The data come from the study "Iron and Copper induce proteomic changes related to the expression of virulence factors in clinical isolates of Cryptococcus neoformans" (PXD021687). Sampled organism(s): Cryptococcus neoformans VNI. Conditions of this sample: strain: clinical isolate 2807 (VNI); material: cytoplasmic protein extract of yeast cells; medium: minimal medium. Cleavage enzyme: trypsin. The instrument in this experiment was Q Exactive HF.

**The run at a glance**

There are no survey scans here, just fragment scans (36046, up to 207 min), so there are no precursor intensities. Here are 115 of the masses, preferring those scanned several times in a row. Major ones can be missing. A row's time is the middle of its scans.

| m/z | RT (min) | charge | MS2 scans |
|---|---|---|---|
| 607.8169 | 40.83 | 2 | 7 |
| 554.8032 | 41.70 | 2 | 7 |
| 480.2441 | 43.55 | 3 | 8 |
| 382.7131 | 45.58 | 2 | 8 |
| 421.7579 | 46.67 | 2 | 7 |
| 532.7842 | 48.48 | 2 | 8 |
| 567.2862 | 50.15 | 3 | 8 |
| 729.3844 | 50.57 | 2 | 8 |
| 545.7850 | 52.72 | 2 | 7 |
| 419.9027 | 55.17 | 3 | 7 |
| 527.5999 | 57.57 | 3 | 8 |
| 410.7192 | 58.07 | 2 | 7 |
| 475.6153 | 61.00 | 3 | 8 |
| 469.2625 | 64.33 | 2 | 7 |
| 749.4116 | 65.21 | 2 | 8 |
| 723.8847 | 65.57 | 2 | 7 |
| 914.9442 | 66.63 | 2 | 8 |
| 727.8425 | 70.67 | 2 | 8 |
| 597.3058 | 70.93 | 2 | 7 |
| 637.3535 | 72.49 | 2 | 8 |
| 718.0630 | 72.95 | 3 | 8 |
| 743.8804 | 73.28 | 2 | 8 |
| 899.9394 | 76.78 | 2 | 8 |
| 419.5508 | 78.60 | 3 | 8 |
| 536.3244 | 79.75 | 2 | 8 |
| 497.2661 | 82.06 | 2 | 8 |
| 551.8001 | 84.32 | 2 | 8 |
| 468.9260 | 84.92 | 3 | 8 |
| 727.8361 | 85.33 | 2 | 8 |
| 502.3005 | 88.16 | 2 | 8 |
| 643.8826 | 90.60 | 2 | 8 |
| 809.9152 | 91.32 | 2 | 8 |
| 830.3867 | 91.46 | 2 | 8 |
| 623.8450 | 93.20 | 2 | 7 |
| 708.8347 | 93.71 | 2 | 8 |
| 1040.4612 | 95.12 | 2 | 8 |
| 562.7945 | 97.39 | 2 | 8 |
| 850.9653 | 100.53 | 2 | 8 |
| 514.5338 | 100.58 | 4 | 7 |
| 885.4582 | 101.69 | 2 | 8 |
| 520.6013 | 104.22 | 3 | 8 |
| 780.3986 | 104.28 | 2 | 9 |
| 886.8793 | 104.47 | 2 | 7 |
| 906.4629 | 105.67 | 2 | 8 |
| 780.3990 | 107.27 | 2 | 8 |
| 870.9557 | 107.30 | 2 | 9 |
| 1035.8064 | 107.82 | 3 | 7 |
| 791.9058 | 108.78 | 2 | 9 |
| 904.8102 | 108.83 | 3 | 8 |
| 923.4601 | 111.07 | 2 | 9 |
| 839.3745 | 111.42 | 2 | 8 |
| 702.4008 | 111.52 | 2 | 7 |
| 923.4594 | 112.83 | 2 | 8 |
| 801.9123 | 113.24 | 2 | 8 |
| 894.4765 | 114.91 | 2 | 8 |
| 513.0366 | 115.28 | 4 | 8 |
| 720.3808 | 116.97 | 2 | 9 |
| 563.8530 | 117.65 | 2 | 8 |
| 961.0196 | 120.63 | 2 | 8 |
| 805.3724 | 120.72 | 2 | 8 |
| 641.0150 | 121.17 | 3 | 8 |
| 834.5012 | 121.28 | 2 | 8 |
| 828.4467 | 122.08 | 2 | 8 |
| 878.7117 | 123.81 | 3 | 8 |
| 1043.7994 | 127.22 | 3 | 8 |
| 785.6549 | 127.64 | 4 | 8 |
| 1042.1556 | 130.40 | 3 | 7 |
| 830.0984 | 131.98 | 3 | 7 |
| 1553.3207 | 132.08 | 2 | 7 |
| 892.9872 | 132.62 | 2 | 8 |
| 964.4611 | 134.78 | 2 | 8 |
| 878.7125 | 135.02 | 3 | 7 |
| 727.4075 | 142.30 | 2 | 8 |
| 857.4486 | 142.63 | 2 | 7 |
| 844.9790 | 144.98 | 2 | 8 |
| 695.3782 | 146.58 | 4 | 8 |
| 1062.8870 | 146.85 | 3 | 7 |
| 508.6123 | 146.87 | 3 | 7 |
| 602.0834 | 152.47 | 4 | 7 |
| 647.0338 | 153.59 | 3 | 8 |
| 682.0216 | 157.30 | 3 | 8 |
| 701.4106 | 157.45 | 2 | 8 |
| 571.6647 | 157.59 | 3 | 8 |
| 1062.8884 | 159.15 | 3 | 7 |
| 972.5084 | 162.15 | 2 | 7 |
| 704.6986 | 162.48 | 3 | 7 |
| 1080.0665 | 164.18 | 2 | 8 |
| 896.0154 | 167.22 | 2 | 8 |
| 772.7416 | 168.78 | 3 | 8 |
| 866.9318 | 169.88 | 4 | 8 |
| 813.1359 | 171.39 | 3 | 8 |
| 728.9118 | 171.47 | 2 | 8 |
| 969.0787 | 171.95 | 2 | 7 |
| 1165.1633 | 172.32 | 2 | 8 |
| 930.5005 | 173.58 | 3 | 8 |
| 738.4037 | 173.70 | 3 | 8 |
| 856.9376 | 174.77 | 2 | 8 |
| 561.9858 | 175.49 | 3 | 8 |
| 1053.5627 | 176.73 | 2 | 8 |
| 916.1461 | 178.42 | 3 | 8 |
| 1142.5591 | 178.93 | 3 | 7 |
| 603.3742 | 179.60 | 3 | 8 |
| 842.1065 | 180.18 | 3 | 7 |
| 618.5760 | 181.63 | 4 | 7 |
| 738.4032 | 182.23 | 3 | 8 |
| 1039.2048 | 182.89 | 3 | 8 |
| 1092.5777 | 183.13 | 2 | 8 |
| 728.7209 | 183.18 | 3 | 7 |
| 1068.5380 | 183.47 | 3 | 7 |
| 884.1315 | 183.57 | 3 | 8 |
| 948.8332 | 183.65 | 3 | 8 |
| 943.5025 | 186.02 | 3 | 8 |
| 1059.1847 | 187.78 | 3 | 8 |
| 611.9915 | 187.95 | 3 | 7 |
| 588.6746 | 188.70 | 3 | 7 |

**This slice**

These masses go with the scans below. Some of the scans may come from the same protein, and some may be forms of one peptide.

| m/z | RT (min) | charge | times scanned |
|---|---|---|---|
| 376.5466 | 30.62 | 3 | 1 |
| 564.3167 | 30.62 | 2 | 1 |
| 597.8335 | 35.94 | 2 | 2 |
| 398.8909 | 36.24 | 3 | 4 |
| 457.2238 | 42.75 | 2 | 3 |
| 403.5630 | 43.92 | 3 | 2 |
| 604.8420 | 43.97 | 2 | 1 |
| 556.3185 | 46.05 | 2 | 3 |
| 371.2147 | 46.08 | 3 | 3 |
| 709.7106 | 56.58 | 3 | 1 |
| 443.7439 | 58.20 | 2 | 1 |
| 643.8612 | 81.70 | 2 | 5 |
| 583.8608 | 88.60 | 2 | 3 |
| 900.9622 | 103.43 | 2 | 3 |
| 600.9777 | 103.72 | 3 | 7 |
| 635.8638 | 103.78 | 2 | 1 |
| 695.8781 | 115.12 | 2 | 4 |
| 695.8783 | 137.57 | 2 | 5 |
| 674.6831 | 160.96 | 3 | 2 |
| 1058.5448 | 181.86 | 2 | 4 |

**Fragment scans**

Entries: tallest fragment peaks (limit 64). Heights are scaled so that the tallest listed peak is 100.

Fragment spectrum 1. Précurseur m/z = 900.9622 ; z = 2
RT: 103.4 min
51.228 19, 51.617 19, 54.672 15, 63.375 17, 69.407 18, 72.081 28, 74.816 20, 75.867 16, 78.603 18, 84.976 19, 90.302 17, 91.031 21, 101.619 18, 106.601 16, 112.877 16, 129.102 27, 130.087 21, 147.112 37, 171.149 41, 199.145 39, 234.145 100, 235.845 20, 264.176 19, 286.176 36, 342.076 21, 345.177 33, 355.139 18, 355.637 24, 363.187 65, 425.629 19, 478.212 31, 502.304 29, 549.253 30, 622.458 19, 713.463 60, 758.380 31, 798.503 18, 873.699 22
Annotated peaks: 147.112 -> y1 | 234.145 -> y2 | 363.187 -> y3 | 478.212 -> y4 | 549.253 -> y5 | 758.380 -> y13^2 | 199.145 -> b2 | 286.176 -> b3 | 129.102 -> y1-H2O | 130.087 -> y1-NH3 | 345.177 -> y3-H2O | 171.149 -> a2 | 72.081 -> immonium V
Best match: VVSPFHDIPLFADESK, probability 0.90
Protein: Inorganic pyrophosphatase (CNAG_02545, J9VM09)

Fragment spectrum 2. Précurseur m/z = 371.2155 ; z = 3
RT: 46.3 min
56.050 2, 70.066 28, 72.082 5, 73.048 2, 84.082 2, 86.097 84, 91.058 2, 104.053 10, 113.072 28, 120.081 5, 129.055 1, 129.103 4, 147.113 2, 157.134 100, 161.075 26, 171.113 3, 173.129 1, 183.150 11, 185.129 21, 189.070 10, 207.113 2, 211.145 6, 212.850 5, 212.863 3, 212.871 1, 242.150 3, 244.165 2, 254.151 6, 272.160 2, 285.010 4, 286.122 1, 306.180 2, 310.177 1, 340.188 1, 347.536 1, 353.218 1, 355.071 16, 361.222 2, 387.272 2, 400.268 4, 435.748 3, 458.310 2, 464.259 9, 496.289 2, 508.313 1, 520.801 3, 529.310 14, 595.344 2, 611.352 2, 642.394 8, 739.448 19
Annotated peaks: 147.113 -> y1 | 244.165 -> y2 | 400.268 -> y3 | 529.310 -> y4 | 642.394 -> y5 | 739.448 -> y6 | 435.748 -> y7^2 | 464.259 -> y8^2 | 520.801 -> y9^2 | 347.536 -> y9^3 | 185.129 -> b2 | 242.150 -> b3 | 129.103 -> y1-H2O | 361.222 -> y6-H2O^2 | 157.134 -> a2 | 161.075 -> internal-GM-CO | 171.113 -> internal-LG | 183.150 -> internal-PL-CO | 189.070 -> internal-GM | 211.145 -> internal-PL | 286.122 -> internal-GMP | 340.188 -> internal-PLE | 496.289 -> internal-PLER | 70.066 -> immonium P | 84.082 -> immonium K-NH3 | 86.097 -> immonium L/I | 104.053 -> immonium M
Best match: ALGMPLERPK, probability 0.99
Protein: Citrate synthase (CNAG_00061, J9VHV5)

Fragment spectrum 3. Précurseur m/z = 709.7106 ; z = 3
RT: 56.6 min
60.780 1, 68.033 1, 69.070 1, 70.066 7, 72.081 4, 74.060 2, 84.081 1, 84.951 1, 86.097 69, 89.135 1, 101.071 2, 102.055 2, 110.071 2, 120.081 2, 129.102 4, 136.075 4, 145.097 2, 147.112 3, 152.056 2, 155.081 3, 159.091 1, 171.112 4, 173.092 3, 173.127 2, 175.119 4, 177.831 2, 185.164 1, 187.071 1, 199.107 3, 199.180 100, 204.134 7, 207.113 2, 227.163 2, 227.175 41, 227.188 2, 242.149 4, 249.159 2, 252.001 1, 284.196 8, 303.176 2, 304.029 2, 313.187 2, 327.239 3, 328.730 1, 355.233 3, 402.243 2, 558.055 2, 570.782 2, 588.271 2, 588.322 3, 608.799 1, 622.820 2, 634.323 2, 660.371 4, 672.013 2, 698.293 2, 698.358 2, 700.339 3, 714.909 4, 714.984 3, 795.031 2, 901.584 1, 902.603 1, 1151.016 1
Annotated peaks: 147.112 -> y1 | 74.060 -> y1^2 | 204.134 -> y2 | 622.820 -> y10^2 | 634.323 -> y17^3 | 672.013 -> y18^3 | 227.175 -> b2 | 284.196 -> b3 | 355.233 -> b4 | 129.102 -> y1-H2O | 199.180 -> a2 | 327.239 -> a4 | 171.112 -> internal-IG | 187.071 -> internal-EG | 242.149 -> internal-IGA | 313.187 -> internal-IGAA | 72.081 -> immonium V | 84.081 -> immonium K-NH3 | 86.097 -> immonium L/I | 101.071 -> immonium Q | 102.055 -> immonium E | 110.071 -> immonium H | 136.075 -> immonium Y
Best match: IIGAANTLEHRVYVEQEGK, probability 0.90
Protein: Inorganic pyrophosphatase (CNAG_02545, J9VM09)

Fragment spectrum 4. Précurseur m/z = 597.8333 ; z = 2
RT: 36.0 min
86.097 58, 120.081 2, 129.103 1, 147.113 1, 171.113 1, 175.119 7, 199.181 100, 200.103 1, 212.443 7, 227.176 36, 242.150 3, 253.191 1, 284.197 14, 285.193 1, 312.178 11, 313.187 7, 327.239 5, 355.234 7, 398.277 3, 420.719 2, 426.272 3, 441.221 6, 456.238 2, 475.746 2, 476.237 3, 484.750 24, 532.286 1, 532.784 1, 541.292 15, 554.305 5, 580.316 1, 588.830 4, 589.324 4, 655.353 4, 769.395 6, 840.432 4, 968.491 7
Relative to scan 3, the neutral mass is about 932.46 Da lighter. Recurring here: scan 3's b2, b3 and b4.
Annotated peaks: 175.119 -> y1 | 312.178 -> y2 | 441.221 -> y3 | 554.305 -> y4 | 655.353 -> y5 | 769.395 -> y6 | 840.432 -> y7 | 420.719 -> y7^2 | 456.238 -> y8^2 | 968.491 -> y9 | 484.750 -> y9^2 | 541.292 -> y10^2 | 227.176 -> b2 | 284.197 -> b3 | 355.234 -> b4 | 426.272 -> b5 | 475.746 -> y9-H2O^2 | 476.237 -> y9-NH3^2 | 532.286 -> y10-H2O^2 | 532.784 -> y10-NH3^2 | 199.181 -> a2 | 327.239 -> a4 | 398.277 -> a5 | 588.830 -> p-H2O^2 | 589.324 -> p-NH3^2 | 171.113 -> internal-IG | 200.103 -> internal-GAA | 242.150 -> internal-IGA | 313.187 -> internal-IGAA | 86.097 -> immonium L/I
Best match: IIGAANTLEHR, probability 0.99
Protein: Inorganic pyrophosphatase (CNAG_02545, J9VM09)

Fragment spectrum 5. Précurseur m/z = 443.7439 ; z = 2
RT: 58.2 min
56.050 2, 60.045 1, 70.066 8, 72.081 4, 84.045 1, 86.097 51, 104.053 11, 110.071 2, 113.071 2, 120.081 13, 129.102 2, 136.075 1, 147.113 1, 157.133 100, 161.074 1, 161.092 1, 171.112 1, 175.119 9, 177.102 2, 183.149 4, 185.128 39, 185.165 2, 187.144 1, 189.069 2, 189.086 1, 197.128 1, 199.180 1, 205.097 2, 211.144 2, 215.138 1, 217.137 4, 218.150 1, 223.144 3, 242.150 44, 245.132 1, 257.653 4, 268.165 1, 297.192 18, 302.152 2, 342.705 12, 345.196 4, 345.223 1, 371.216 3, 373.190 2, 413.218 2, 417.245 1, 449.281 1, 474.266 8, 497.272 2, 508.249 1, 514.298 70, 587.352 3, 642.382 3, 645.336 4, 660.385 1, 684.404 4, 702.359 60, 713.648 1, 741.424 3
Relative to scan 2, the neutral mass is about 225.15 Da lighter. Shared peaks include scan 2's b2 and b3. Moved by the same mass: scan 2's y3 to 175.119 (y1 here), y5 to 417.245 (y3 here), y6 to 514.298 (y4 here).
Annotated peaks: 175.119 -> y1 | 417.245 -> y3 | 514.298 -> y4 | 257.653 -> y4^2 | 645.336 -> y5 | 702.359 -> y6 | 185.128 -> b2 | 242.150 -> b3 | 373.190 -> b4 | 497.272 -> y4-NH3 | 157.133 -> a2 | 345.196 -> a4 | 161.074 -> internal-GM-CO | 171.112 -> internal-LG | 183.149 -> internal-PL-CO | 189.069 -> internal-GM | 211.144 -> internal-PL | 302.152 -> internal-LGM | 70.066 -> immonium P | 84.045 -> immonium E-H2O | 86.097 -> immonium L/I | 104.053 -> immonium M
Best match: ALGMPLER, probability 0.95
Protein: Citrate synthase (CNAG_00061, J9VHV5)

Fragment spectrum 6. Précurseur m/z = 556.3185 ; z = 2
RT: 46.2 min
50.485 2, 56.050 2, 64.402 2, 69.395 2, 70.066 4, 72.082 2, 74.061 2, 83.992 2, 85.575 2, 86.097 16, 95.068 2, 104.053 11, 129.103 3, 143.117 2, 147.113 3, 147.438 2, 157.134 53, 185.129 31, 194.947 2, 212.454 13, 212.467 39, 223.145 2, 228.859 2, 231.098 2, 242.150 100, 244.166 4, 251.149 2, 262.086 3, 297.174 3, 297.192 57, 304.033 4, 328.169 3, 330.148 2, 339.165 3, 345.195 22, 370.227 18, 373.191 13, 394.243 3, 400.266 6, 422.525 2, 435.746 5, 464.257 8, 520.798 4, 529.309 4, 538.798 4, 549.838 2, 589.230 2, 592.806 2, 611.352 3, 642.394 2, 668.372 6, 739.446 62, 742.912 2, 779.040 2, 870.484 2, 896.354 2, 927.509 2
The same neutral mass as scan 2, at another charge and at about the same time. Shared peaks include that scan's y2, y3, y4, y5, y6, y7^2, y8^2 and y9^2.
Annotated peaks: 147.113 -> y1 | 244.166 -> y2 | 400.266 -> y3 | 529.309 -> y4 | 642.394 -> y5 | 739.446 -> y6 | 370.227 -> y6^2 | 870.484 -> y7 | 435.746 -> y7^2 | 927.509 -> y8 | 464.257 -> y8^2 | 520.798 -> y9^2 | 185.129 -> b2 | 242.150 -> b3 | 373.191 -> b4 | 129.103 -> y1-H2O | 157.134 -> a2 | 345.195 -> a4 | 70.066 -> immonium P | 86.097 -> immonium L/I | 104.053 -> immonium M
Best match: ALGMPLERPK, probability 0.99
Protein: Citrate synthase (CNAG_00061, J9VHV5)

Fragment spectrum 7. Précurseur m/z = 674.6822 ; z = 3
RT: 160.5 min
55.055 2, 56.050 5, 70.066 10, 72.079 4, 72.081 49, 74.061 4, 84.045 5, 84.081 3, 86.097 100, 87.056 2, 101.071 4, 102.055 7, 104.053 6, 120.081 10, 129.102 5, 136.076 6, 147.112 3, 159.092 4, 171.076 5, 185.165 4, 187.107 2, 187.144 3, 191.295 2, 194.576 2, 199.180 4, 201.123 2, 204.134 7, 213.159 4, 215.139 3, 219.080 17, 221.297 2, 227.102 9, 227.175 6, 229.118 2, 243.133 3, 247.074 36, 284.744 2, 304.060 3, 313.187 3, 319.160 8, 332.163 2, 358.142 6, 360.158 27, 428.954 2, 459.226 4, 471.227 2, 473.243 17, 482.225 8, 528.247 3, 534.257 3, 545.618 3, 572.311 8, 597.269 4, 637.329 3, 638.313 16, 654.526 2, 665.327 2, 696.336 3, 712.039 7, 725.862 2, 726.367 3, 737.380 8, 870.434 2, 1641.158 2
Annotated peaks: no ion series assigned
Best match: unidentified

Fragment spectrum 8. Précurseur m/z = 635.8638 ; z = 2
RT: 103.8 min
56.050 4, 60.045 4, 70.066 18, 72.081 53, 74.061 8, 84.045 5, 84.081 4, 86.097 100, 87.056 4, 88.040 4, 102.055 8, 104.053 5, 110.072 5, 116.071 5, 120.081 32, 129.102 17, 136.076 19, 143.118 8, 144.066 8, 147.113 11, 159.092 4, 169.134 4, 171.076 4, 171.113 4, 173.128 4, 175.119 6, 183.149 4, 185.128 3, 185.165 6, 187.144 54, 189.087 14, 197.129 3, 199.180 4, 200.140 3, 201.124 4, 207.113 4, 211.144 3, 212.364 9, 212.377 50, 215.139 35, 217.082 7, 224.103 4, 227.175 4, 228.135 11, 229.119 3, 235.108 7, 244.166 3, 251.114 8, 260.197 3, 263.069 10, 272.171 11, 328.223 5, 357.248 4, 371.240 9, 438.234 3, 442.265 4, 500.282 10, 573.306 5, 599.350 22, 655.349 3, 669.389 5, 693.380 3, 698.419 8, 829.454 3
Annotated peaks: 175.119 -> y1 | 272.171 -> y2 | 371.240 -> y3 | 500.282 -> y4 | 599.350 -> y5 | 698.419 -> y6 | 829.454 -> y7 | 215.139 -> b2 | 328.223 -> b3 | 442.265 -> b4 | 573.306 -> b5 | 197.129 -> b2-H2O | 655.349 -> b6-NH3 | 74.061 -> a1 | 187.144 -> a2 | 199.180 -> internal-IL-CO | 200.140 -> internal-LN-CO | 201.124 -> internal-VE-CO | 227.175 -> internal-IL | 228.135 -> internal-LN | 229.119 -> internal-VE | 70.066 -> immonium P | 72.081 -> immonium V | 84.045 -> immonium E-H2O | 86.097 -> immonium L/I | 87.056 -> immonium N | 102.055 -> immonium E | 104.053 -> immonium M
Best match: TILNMVVEVPR, probability 0.99
Protein: Inorganic pyrophosphatase (CNAG_02545, J9VM09)

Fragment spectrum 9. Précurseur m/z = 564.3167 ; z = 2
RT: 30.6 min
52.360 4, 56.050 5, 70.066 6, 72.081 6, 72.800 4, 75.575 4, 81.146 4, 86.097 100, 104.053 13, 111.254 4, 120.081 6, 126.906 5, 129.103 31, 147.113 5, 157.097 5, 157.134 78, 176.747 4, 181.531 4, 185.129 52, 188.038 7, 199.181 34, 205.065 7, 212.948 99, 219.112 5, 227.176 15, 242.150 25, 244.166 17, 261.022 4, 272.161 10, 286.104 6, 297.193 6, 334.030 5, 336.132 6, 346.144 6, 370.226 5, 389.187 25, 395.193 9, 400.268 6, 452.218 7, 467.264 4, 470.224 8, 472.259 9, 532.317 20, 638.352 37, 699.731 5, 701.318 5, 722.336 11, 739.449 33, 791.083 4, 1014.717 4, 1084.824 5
Against scan 2, the neutral mass is about 15.99 Da heavier. Shared peaks include scan 2's b2, b3, y1, y2, y3 and y6. Moved by the same mass, divided by the ion's charge: that scan's y8^2 to 472.259.
Annotated peaks: 147.113 -> y1 | 244.166 -> y2 | 400.268 -> y3 | 739.449 -> y6 | 370.226 -> y6^2 | 472.259 -> y8^2 | 185.129 -> b2 | 242.150 -> b3 | 389.187 -> b4 | 129.103 -> y1-H2O | 157.134 -> a2 | 532.317 -> p-CH4SO^2 | 205.065 -> internal-GM(ox) | 70.066 -> immonium P | 86.097 -> immonium L/I | 104.053 -> immonium M
Best match: ALGM(ox)PLERPK, probability 0.99
Protein: Citrate synthase (CNAG_00061, J9VHV5)

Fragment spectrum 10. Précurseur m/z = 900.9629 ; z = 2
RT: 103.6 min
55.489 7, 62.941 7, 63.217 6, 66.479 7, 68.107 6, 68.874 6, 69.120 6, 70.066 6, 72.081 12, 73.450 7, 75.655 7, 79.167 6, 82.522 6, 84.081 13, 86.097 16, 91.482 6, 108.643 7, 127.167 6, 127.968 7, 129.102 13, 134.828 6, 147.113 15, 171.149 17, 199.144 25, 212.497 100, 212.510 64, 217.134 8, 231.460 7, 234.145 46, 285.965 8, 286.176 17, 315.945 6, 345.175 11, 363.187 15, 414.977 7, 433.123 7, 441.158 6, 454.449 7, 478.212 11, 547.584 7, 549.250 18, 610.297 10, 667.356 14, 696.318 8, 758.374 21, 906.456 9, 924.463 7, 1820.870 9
Same precursor as scan 1 and at about the same time. Shared peaks include scan 1's b2, b3, y1, y2, y3, y4, y5 and y13^2.
Annotated peaks: 147.113 -> y1 | 234.145 -> y2 | 363.187 -> y3 | 478.212 -> y4 | 549.250 -> y5 | 696.318 -> y6 | 906.456 -> y8 | 758.374 -> y13^2 | 199.144 -> b2 | 286.176 -> b3 | 667.356 -> b6 | 129.102 -> y1-H2O | 345.175 -> y3-H2O | 171.149 -> a2 | 610.297 -> internal-PFHDI | 70.066 -> immonium P | 72.081 -> immonium V | 84.081 -> immonium K-NH3 | 86.097 -> immonium L/I
Best match: VVSPFHDIPLFADESK, probability 0.99
Protein: Inorganic pyrophosphatase (CNAG_02545, J9VM09)

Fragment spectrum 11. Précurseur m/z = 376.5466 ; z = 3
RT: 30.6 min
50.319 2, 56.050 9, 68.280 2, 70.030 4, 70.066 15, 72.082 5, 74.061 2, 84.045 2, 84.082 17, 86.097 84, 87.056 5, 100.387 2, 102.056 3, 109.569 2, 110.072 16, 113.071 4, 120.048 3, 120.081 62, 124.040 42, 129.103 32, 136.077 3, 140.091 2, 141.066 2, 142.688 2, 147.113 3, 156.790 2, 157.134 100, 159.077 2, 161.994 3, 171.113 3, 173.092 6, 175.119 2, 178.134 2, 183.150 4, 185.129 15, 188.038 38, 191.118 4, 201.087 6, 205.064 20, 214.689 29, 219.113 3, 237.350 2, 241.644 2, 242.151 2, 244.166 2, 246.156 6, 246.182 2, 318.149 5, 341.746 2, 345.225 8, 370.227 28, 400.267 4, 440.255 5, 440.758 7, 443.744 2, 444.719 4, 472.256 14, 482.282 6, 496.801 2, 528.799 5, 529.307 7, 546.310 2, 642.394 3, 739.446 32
The same neutral mass as scan 9, at another charge and at about the same time. The peaks in common include that scan's b2, b3, y1, y2, y3, y6, y6^2 and y8^2.
Annotated peaks: 147.113 -> y1 | 74.061 -> y1^2 | 244.166 -> y2 | 400.267 -> y3 | 529.307 -> y4 | 642.394 -> y5 | 739.446 -> y6 | 370.227 -> y6^2 | 443.744 -> y7^2 | 472.256 -> y8^2 | 528.799 -> y9^2 | 185.129 -> b2 | 242.151 -> b3 | 129.103 -> y1-H2O | 440.255 -> y8-CH4SO^2 | 496.801 -> y9-CH4SO^2 | 157.134 -> a2 | 171.113 -> internal-LG | 205.064 -> internal-GM(ox) | 318.149 -> internal-LGM(ox) | 70.066 -> immonium P | 84.045 -> immonium E-H2O | 84.082 -> immonium K-NH3 | 86.097 -> immonium L/I | 102.056 -> immonium E
Best match: ALGM(ox)PLERPK, probability 0.99
Protein: Citrate synthase (CNAG_00061, J9VHV5)

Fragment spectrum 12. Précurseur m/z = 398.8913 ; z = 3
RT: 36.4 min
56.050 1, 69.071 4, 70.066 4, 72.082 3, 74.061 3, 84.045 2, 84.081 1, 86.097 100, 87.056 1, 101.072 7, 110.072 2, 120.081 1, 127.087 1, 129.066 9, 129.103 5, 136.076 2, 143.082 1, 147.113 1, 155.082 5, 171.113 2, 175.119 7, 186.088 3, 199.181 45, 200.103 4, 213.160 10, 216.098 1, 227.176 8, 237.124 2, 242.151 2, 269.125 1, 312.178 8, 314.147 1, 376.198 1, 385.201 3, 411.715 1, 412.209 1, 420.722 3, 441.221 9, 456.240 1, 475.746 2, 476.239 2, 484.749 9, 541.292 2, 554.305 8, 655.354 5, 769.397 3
Same neutral mass as scan 4, in a different charge state and at about the same time. Shared peaks include scan 4's y3, y4, y5, y6, y7^2, y8^2, y9^2 and y10^2.
Annotated peaks: 175.119 -> y1 | 312.178 -> y2 | 441.221 -> y3 | 554.305 -> y4 | 655.354 -> y5 | 769.397 -> y6 | 385.201 -> y6^2 | 420.722 -> y7^2 | 456.240 -> y8^2 | 484.749 -> y9^2 | 541.292 -> y10^2 | 227.176 -> b2 | 376.198 -> y6-H2O^2 | 411.715 -> y7-H2O^2 | 412.209 -> y7-NH3^2 | 475.746 -> y9-H2O^2 | 476.239 -> y9-NH3^2 | 199.181 -> a2 | 101.072 -> internal-GA-CO | 129.066 -> internal-GA | 143.082 -> internal-AA | 171.113 -> internal-IG | 186.088 -> internal-AN | 200.103 -> internal-GAA | 216.098 -> internal-NT | 242.151 -> internal-IGA | 314.147 -> internal-GAAN | 74.061 -> immonium T | 84.045 -> immonium E-H2O | 86.097 -> immonium L/I | 87.056 -> immonium N | 110.072 -> immonium H
Best match: IIGAANTLEHR, probability 0.99
Protein: Inorganic pyrophosphatase (CNAG_02545, J9VM09)

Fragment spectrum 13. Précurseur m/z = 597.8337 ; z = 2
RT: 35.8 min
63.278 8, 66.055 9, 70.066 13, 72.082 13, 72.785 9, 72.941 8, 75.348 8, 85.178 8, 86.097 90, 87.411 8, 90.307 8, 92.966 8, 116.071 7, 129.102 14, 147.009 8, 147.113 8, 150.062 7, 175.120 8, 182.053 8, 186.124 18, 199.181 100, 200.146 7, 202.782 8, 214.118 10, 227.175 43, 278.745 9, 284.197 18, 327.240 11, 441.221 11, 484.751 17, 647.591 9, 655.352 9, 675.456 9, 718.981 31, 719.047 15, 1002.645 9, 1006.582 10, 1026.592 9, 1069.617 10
The same neutral mass as scan 12, in a different charge state. Shared peaks include that scan's b2, y1, y3, y5 and y9^2.
Annotated peaks: 175.120 -> y1 | 441.221 -> y3 | 655.352 -> y5 | 484.751 -> y9^2 | 227.175 -> b2 | 284.197 -> b3 | 199.181 -> a2 | 86.097 -> immonium L/I
Best match: IIGAANTLEHR, probability 0.98
Protein: Inorganic pyrophosphatase (CNAG_02545, J9VM09)

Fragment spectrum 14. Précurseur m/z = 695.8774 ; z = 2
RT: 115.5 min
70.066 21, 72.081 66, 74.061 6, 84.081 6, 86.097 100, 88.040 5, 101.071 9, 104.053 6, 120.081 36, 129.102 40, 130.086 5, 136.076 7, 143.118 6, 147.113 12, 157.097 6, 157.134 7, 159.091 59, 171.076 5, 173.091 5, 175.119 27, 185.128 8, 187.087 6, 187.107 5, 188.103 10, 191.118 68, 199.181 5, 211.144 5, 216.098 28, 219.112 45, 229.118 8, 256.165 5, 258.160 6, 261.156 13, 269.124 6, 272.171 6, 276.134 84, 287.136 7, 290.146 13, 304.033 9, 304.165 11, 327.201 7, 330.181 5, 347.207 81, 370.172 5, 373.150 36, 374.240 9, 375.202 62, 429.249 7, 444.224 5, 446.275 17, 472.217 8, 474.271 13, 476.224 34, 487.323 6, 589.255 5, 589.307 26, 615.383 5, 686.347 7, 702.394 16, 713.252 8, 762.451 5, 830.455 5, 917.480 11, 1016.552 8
Annotated peaks: 175.119 -> y1 | 290.146 -> y2 | 476.224 -> y3 | 589.307 -> y4 | 702.394 -> y5 | 830.455 -> y6 | 917.480 -> y7 | 1016.552 -> y8 | 219.112 -> b2 | 276.134 -> b3 | 375.202 -> b4 | 474.271 -> b5 | 191.118 -> a2 | 347.207 -> a4 | 446.275 -> a5 | 129.102 -> internal-GV-CO | 157.097 -> internal-GV | 187.107 -> internal-VS | 256.165 -> internal-GVV | 304.165 -> internal-FGV | 72.081 -> immonium V | 86.097 -> immonium L/I | 88.040 -> immonium D | 101.071 -> immonium Q | 120.081 -> immonium F | 159.091 -> immonium W
Best match: AFGVVSQLIWDR, probability 0.99
Protein: Citrate synthase (CNAG_00061, J9VHV5)
Likely interfering peptide: NTATQLFQLLNK, 2+, precursor 695.89. Ions: 147.113 -> y1 | 216.098 -> b2 | 261.156 -> y2 | 287.136 -> b3 | 374.240 -> y3 | 487.323 -> y4 | 615.383 -> y5 | 762.451 -> y6

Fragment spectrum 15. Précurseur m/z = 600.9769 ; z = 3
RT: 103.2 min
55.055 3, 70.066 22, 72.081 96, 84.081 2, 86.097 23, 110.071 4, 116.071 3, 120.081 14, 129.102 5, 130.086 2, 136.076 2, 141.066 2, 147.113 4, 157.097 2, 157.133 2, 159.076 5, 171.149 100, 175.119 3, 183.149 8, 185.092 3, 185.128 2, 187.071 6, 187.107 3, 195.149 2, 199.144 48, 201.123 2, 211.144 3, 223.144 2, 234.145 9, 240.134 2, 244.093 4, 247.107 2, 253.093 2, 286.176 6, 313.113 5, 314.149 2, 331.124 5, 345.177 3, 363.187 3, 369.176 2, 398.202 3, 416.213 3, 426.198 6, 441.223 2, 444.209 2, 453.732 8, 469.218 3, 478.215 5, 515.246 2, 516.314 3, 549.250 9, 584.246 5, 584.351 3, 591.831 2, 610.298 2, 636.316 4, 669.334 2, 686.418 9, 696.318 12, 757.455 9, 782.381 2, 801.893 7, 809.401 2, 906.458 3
The same neutral mass as scan 1, at another charge and at about the same time. Recurring here: that scan's b2, b3, y1, y2, y3, y4 and y5.
Annotated peaks: 147.113 -> y1 | 234.145 -> y2 | 363.187 -> y3 | 478.215 -> y4 | 549.250 -> y5 | 696.318 -> y6 | 809.401 -> y7 | 906.458 -> y8 | 453.732 -> y8^2 | 636.316 -> y11^2 | 801.893 -> y14^2 | 199.144 -> b2 | 286.176 -> b3 | 782.381 -> b7 | 129.102 -> y1-H2O | 130.086 -> y1-NH3 | 345.177 -> y3-H2O | 171.149 -> a2 | 157.097 -> internal-SP-CO | 159.076 -> internal-AD-CO | 183.149 -> internal-IP-CO | 185.092 -> internal-SP | 187.071 -> internal-AD | 187.107 -> internal-VS | 211.144 -> internal-IP | 253.093 -> internal-HD | 469.218 -> internal-SPFH | 610.298 -> internal-PFHDI | 70.066 -> immonium P | 72.081 -> immonium V | 84.081 -> immonium K-NH3 | 86.097 -> immonium L/I | 110.071 -> immonium H | 120.081 -> immonium F
Best match: VVSPFHDIPLFADESK, probability 0.99
Protein: Inorganic pyrophosphatase (CNAG_02545, J9VM09)

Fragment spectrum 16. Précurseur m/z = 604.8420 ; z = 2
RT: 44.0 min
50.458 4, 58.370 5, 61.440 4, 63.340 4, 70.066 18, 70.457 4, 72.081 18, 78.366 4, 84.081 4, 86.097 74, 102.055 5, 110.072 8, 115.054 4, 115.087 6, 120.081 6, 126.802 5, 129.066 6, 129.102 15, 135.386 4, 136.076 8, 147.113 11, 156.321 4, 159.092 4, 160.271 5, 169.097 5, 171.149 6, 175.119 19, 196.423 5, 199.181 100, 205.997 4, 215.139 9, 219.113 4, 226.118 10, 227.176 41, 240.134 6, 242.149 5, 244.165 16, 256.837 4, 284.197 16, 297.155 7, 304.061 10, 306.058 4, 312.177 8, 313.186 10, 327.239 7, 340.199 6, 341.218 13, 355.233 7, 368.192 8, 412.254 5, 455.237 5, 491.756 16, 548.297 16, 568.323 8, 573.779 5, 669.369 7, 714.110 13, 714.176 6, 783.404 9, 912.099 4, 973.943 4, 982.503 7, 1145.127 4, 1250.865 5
Against scan 13, this peptide measures about 14.02 Da heavier. The peaks in common include scan 13's b2, b3 and y1. Shifted by that mass, divided by the ion's charge: scan 13's y3 to 455.237, y5 to 669.369, y9^2 to 491.756.
Annotated peaks: 175.119 -> y1 | 312.177 -> y2 | 455.237 -> y3 | 568.323 -> y4 | 669.369 -> y5 | 783.404 -> y6 | 982.503 -> y9 | 491.756 -> y9^2 | 548.297 -> y10^2 | 227.176 -> b2 | 284.197 -> b3 | 355.233 -> b4 | 199.181 -> a2 | 327.239 -> a4 | 129.066 -> internal-GA | 215.139 -> internal-TL | 242.149 -> internal-IGA | 313.186 -> internal-IGAA | 86.097 -> immonium L/I | 110.072 -> immonium H
Best match: IIGAANTLE(me)HR, probability 0.90
Protein: Inorganic pyrophosphatase (CNAG_02545, J9VM09)

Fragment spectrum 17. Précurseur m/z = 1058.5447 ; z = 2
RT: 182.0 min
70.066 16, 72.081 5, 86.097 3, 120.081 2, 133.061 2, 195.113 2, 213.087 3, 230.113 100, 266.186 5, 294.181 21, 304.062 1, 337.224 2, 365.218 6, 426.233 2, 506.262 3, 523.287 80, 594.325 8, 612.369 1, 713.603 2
Annotated peaks: no ion series assigned
Best match: unidentified

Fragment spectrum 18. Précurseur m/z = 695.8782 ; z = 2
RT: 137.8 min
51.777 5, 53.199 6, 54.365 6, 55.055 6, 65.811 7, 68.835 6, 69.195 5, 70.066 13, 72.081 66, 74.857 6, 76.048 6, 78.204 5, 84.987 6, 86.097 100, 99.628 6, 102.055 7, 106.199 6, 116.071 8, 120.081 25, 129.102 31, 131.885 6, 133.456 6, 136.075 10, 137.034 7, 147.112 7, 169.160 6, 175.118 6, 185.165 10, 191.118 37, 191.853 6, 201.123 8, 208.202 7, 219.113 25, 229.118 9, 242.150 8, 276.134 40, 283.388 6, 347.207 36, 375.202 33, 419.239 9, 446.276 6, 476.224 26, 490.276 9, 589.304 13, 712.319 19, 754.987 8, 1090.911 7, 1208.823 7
Same precursor as scan 14, but 22 min later. Shared peaks include that scan's b2, b3, b4, y1, y3 and y4.
Annotated peaks: 175.118 -> y1 | 476.224 -> y3 | 589.304 -> y4 | 219.113 -> b2 | 276.134 -> b3 | 375.202 -> b4 | 191.118 -> a2 | 347.207 -> a4 | 242.150 -> internal-QL | 72.081 -> immonium V | 86.097 -> immonium L/I | 120.081 -> immonium F
Best match: AFGVVSQLIWDR, probability 0.99
Protein: Citrate synthase (CNAG_00061, J9VHV5)

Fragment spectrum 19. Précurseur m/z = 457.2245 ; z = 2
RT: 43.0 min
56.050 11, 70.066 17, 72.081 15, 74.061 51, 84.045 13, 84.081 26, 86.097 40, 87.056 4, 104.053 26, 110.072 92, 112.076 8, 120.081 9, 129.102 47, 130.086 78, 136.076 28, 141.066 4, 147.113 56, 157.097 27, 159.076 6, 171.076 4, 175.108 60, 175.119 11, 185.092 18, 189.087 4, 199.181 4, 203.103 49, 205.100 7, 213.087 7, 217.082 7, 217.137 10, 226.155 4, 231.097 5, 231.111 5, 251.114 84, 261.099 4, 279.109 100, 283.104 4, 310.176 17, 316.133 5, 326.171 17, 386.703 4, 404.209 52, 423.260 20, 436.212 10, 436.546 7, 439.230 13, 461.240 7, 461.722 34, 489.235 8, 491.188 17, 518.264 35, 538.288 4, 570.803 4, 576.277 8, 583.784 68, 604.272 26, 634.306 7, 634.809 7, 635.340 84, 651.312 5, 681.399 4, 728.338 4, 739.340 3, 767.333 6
Annotated peaks: no ion series assigned
Best match: unknown

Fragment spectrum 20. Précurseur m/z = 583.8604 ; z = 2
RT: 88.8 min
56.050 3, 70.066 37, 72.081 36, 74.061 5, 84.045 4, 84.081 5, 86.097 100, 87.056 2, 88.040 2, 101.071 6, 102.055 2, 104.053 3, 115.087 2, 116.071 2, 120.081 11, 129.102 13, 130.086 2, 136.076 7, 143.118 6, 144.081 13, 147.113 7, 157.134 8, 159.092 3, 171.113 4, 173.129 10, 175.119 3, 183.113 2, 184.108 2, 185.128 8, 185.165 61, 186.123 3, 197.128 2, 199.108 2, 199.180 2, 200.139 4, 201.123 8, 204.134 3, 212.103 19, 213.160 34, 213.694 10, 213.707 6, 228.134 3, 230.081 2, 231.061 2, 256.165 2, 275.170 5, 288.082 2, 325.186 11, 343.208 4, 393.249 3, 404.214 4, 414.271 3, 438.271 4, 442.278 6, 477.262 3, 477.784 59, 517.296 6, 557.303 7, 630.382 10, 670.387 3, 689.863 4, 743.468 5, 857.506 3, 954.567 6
Annotated peaks: 147.113 -> y1 | 204.134 -> y2 | 275.170 -> y3 | 404.214 -> y4 | 517.296 -> y5 | 630.382 -> y6 | 743.468 -> y7 | 857.506 -> y8 | 954.567 -> y9 | 477.784 -> y9^2 | 213.160 -> b2 | 129.102 -> y1-H2O | 130.086 -> y1-NH3 | 186.123 -> y2-H2O | 185.165 -> a2 | 184.108 -> internal-PN-CO | 197.128 -> internal-VP | 200.139 -> internal-NI-CO | 212.103 -> internal-PN | 228.134 -> internal-NI | 325.186 -> internal-PNI | 438.271 -> internal-PNIL | 70.066 -> immonium P | 72.081 -> immonium V | 84.045 -> immonium E-H2O | 84.081 -> immonium K-NH3 | 86.097 -> immonium L/I | 87.056 -> immonium N | 102.055 -> immonium E
Best match: IVPNILLEAGK, probability 0.99
Protein: Citrate synthase (CNAG_00061, J9VHV5)

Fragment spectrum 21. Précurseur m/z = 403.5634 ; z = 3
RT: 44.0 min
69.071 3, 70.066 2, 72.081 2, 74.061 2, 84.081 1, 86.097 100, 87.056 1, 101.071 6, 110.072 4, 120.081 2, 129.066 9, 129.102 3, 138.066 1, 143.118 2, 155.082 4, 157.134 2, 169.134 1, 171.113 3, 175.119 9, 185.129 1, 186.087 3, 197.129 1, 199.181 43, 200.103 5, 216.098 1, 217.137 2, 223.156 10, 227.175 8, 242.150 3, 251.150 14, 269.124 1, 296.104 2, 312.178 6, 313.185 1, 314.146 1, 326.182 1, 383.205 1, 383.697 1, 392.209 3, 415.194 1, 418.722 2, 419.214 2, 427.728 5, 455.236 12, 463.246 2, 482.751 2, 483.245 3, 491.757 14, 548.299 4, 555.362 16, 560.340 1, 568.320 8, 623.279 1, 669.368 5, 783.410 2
Same neutral mass as scan 16, at another charge and at about the same time. Recurring here: scan 16's y1, y2, y3, y4, y5, y6, y9^2 and y10^2.
Annotated peaks: 175.119 -> y1 | 312.178 -> y2 | 455.236 -> y3 | 568.320 -> y4 | 669.368 -> y5 | 783.410 -> y6 | 392.209 -> y6^2 | 427.728 -> y7^2 | 463.246 -> y8^2 | 491.757 -> y9^2 | 548.299 -> y10^2 | 227.175 -> b2 | 326.182 -> y5-H2O^2 | 383.205 -> y6-H2O^2 | 383.697 -> y6-NH3^2 | 418.722 -> y7-H2O^2 | 419.214 -> y7-NH3^2 | 482.751 -> y9-H2O^2 | 483.245 -> y9-NH3^2 | 199.181 -> a2 | 101.071 -> internal-GA-CO | 129.066 -> internal-GA | 143.118 -> internal-IG-CO | 171.113 -> internal-IG | 186.087 -> internal-AN | 200.103 -> internal-GAA | 216.098 -> internal-NT | 242.150 -> internal-IGA | 313.185 -> internal-IGAA | 314.146 -> internal-GAAN | 74.061 -> immonium T | 86.097 -> immonium L/I | 87.056 -> immonium N | 110.072 -> immonium H
Best match: IIGAANTLE(me)HR, probability 0.90
Protein: Inorganic pyrophosphatase (CNAG_02545, J9VM09)

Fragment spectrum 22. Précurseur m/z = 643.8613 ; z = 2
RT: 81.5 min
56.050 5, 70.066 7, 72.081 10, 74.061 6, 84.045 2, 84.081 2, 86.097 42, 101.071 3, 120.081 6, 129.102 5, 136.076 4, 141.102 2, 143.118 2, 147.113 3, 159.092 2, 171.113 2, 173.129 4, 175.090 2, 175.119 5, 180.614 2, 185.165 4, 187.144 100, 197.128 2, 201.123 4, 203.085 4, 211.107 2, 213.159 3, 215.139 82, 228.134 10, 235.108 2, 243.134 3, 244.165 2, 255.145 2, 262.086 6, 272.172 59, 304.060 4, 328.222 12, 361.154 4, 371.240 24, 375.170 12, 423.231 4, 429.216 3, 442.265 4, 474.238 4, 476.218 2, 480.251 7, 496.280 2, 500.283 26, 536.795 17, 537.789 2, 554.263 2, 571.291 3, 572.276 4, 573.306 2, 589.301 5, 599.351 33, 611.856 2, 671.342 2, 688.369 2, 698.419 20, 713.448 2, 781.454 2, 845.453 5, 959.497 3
Against scan 8, this peptide measures about 16.00 Da heavier. Shared peaks include that scan's b3, b4, y1, y2, y3, y4, y5 and y6. Shifted by that mass: scan 8's b5 to 589.301, y7 to 845.453.
Annotated peaks: 175.119 -> y1 | 272.172 -> y2 | 371.240 -> y3 | 500.283 -> y4 | 599.351 -> y5 | 698.419 -> y6 | 845.453 -> y7 | 423.231 -> y7^2 | 959.497 -> y8 | 480.251 -> y8^2 | 536.795 -> y9^2 | 215.139 -> b2 | 328.222 -> b3 | 442.265 -> b4 | 589.301 -> b5 | 688.369 -> b6 | 255.145 -> y2-NH3 | 781.454 -> y7-CH4SO | 197.128 -> b2-H2O | 571.291 -> b5-H2O | 572.276 -> b5-NH3 | 671.342 -> b6-NH3 | 74.061 -> a1 | 187.144 -> a2 | 611.856 -> p-CH4SO^2 | 228.134 -> internal-LN | 262.086 -> internal-NM(ox) | 361.154 -> internal-NM(ox)V | 375.170 -> internal-LNM(ox) | 474.238 -> internal-LNM(ox)V | 70.066 -> immonium P | 72.081 -> immonium V | 84.045 -> immonium E-H2O | 86.097 -> immonium L/I
Best match: TILNM(ox)VVEVPR, probability 0.99
Protein: Inorganic pyrophosphatase (CNAG_02545, J9VM09)

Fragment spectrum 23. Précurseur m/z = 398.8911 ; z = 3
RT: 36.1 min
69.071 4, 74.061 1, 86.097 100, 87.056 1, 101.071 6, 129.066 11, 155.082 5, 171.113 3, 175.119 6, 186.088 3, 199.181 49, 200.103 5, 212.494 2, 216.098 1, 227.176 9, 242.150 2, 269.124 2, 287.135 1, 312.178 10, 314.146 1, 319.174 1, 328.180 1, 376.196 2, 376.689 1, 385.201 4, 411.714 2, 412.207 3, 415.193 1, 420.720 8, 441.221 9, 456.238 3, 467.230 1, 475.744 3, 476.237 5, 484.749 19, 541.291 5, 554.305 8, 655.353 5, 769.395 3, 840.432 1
Same neutral mass as scan 4, at another charge and at about the same time. The peaks in common include scan 4's y4, y5, y6, y7, y7^2, y8^2, y9^2 and y10^2.
Annotated peaks: 175.119 -> y1 | 312.178 -> y2 | 441.221 -> y3 | 554.305 -> y4 | 655.353 -> y5 | 328.180 -> y5^2 | 769.395 -> y6 | 385.201 -> y6^2 | 840.432 -> y7 | 420.720 -> y7^2 | 456.238 -> y8^2 | 484.749 -> y9^2 | 541.291 -> y10^2 | 227.176 -> b2 | 319.174 -> y5-H2O^2 | 376.196 -> y6-H2O^2 | 376.689 -> y6-NH3^2 | 411.714 -> y7-H2O^2 | 412.207 -> y7-NH3^2 | 475.744 -> y9-H2O^2 | 476.237 -> y9-NH3^2 | 199.181 -> a2 | 101.071 -> internal-GA-CO | 129.066 -> internal-GA | 171.113 -> internal-IG | 186.088 -> internal-AN | 200.103 -> internal-GAA | 216.098 -> internal-NT | 242.150 -> internal-IGA | 269.124 -> internal-ANT-H2O | 287.135 -> internal-ANT | 314.146 -> internal-GAAN | 74.061 -> immonium T | 86.097 -> immonium L/I | 87.056 -> immonium N
Best match: IIGAANTLEHR, probability 0.99
Protein: Inorganic pyrophosphatase (CNAG_02545, J9VM09)

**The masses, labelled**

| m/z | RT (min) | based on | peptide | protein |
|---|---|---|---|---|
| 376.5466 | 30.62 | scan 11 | ALGM(ox)PLERPK | Citrate synthase (J9VHV5) |
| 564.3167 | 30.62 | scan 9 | ALGM(ox)PLERPK | Citrate synthase (J9VHV5) |
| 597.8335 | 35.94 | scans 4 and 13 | IIGAANTLEHR | Inorganic pyrophosphatase (J9VM09) |
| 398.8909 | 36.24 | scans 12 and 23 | IIGAANTLEHR | Inorganic pyrophosphatase (J9VM09) |
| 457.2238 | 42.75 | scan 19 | unknown | - |
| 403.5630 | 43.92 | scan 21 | IIGAANTLE(me)HR | Inorganic pyrophosphatase (J9VM09) |
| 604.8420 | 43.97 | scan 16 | IIGAANTLE(me)HR | Inorganic pyrophosphatase (J9VM09) |
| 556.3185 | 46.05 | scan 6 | ALGMPLERPK | Citrate synthase (J9VHV5) |
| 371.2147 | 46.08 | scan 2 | ALGMPLERPK | Citrate synthase (J9VHV5) |
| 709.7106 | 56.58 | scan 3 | IIGAANTLEHRVYVEQEGK | Inorganic pyrophosphatase (J9VM09) |
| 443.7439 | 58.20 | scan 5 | ALGMPLER | Citrate synthase (J9VHV5) |
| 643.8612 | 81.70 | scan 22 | TILNM(ox)VVEVPR | Inorganic pyrophosphatase (J9VM09) |
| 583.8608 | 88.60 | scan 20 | IVPNILLEAGK | Citrate synthase (J9VHV5) |
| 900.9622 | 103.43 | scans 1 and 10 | VVSPFHDIPLFADESK | Inorganic pyrophosphatase (J9VM09) |
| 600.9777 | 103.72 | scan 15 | VVSPFHDIPLFADESK | Inorganic pyrophosphatase (J9VM09) |
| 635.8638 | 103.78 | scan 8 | TILNMVVEVPR | Inorganic pyrophosphatase (J9VM09) |
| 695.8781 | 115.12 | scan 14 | AFGVVSQLIWDR | Citrate synthase (J9VHV5) |
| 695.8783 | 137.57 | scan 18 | AFGVVSQLIWDR | Citrate synthase (J9VHV5) |
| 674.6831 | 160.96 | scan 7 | unknown | - |
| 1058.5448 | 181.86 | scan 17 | unknown | - |

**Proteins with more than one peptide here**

- Scans 1, 3, 4, 8, 10, 12, 13, 15, 16, 21, 22 and 23: 4 peptides of Inorganic pyrophosphatase (CNAG_02545, J9VM09). These scans cover residues 29-74 of its 316 residues.
- Scans 2, 5, 6, 9, 11, 14, 18 and 20: 4 peptides of Citrate synthase (CNAG_00061, J9VHV5). These scans cover residues 383-393 and 429-450 of its 464 residues.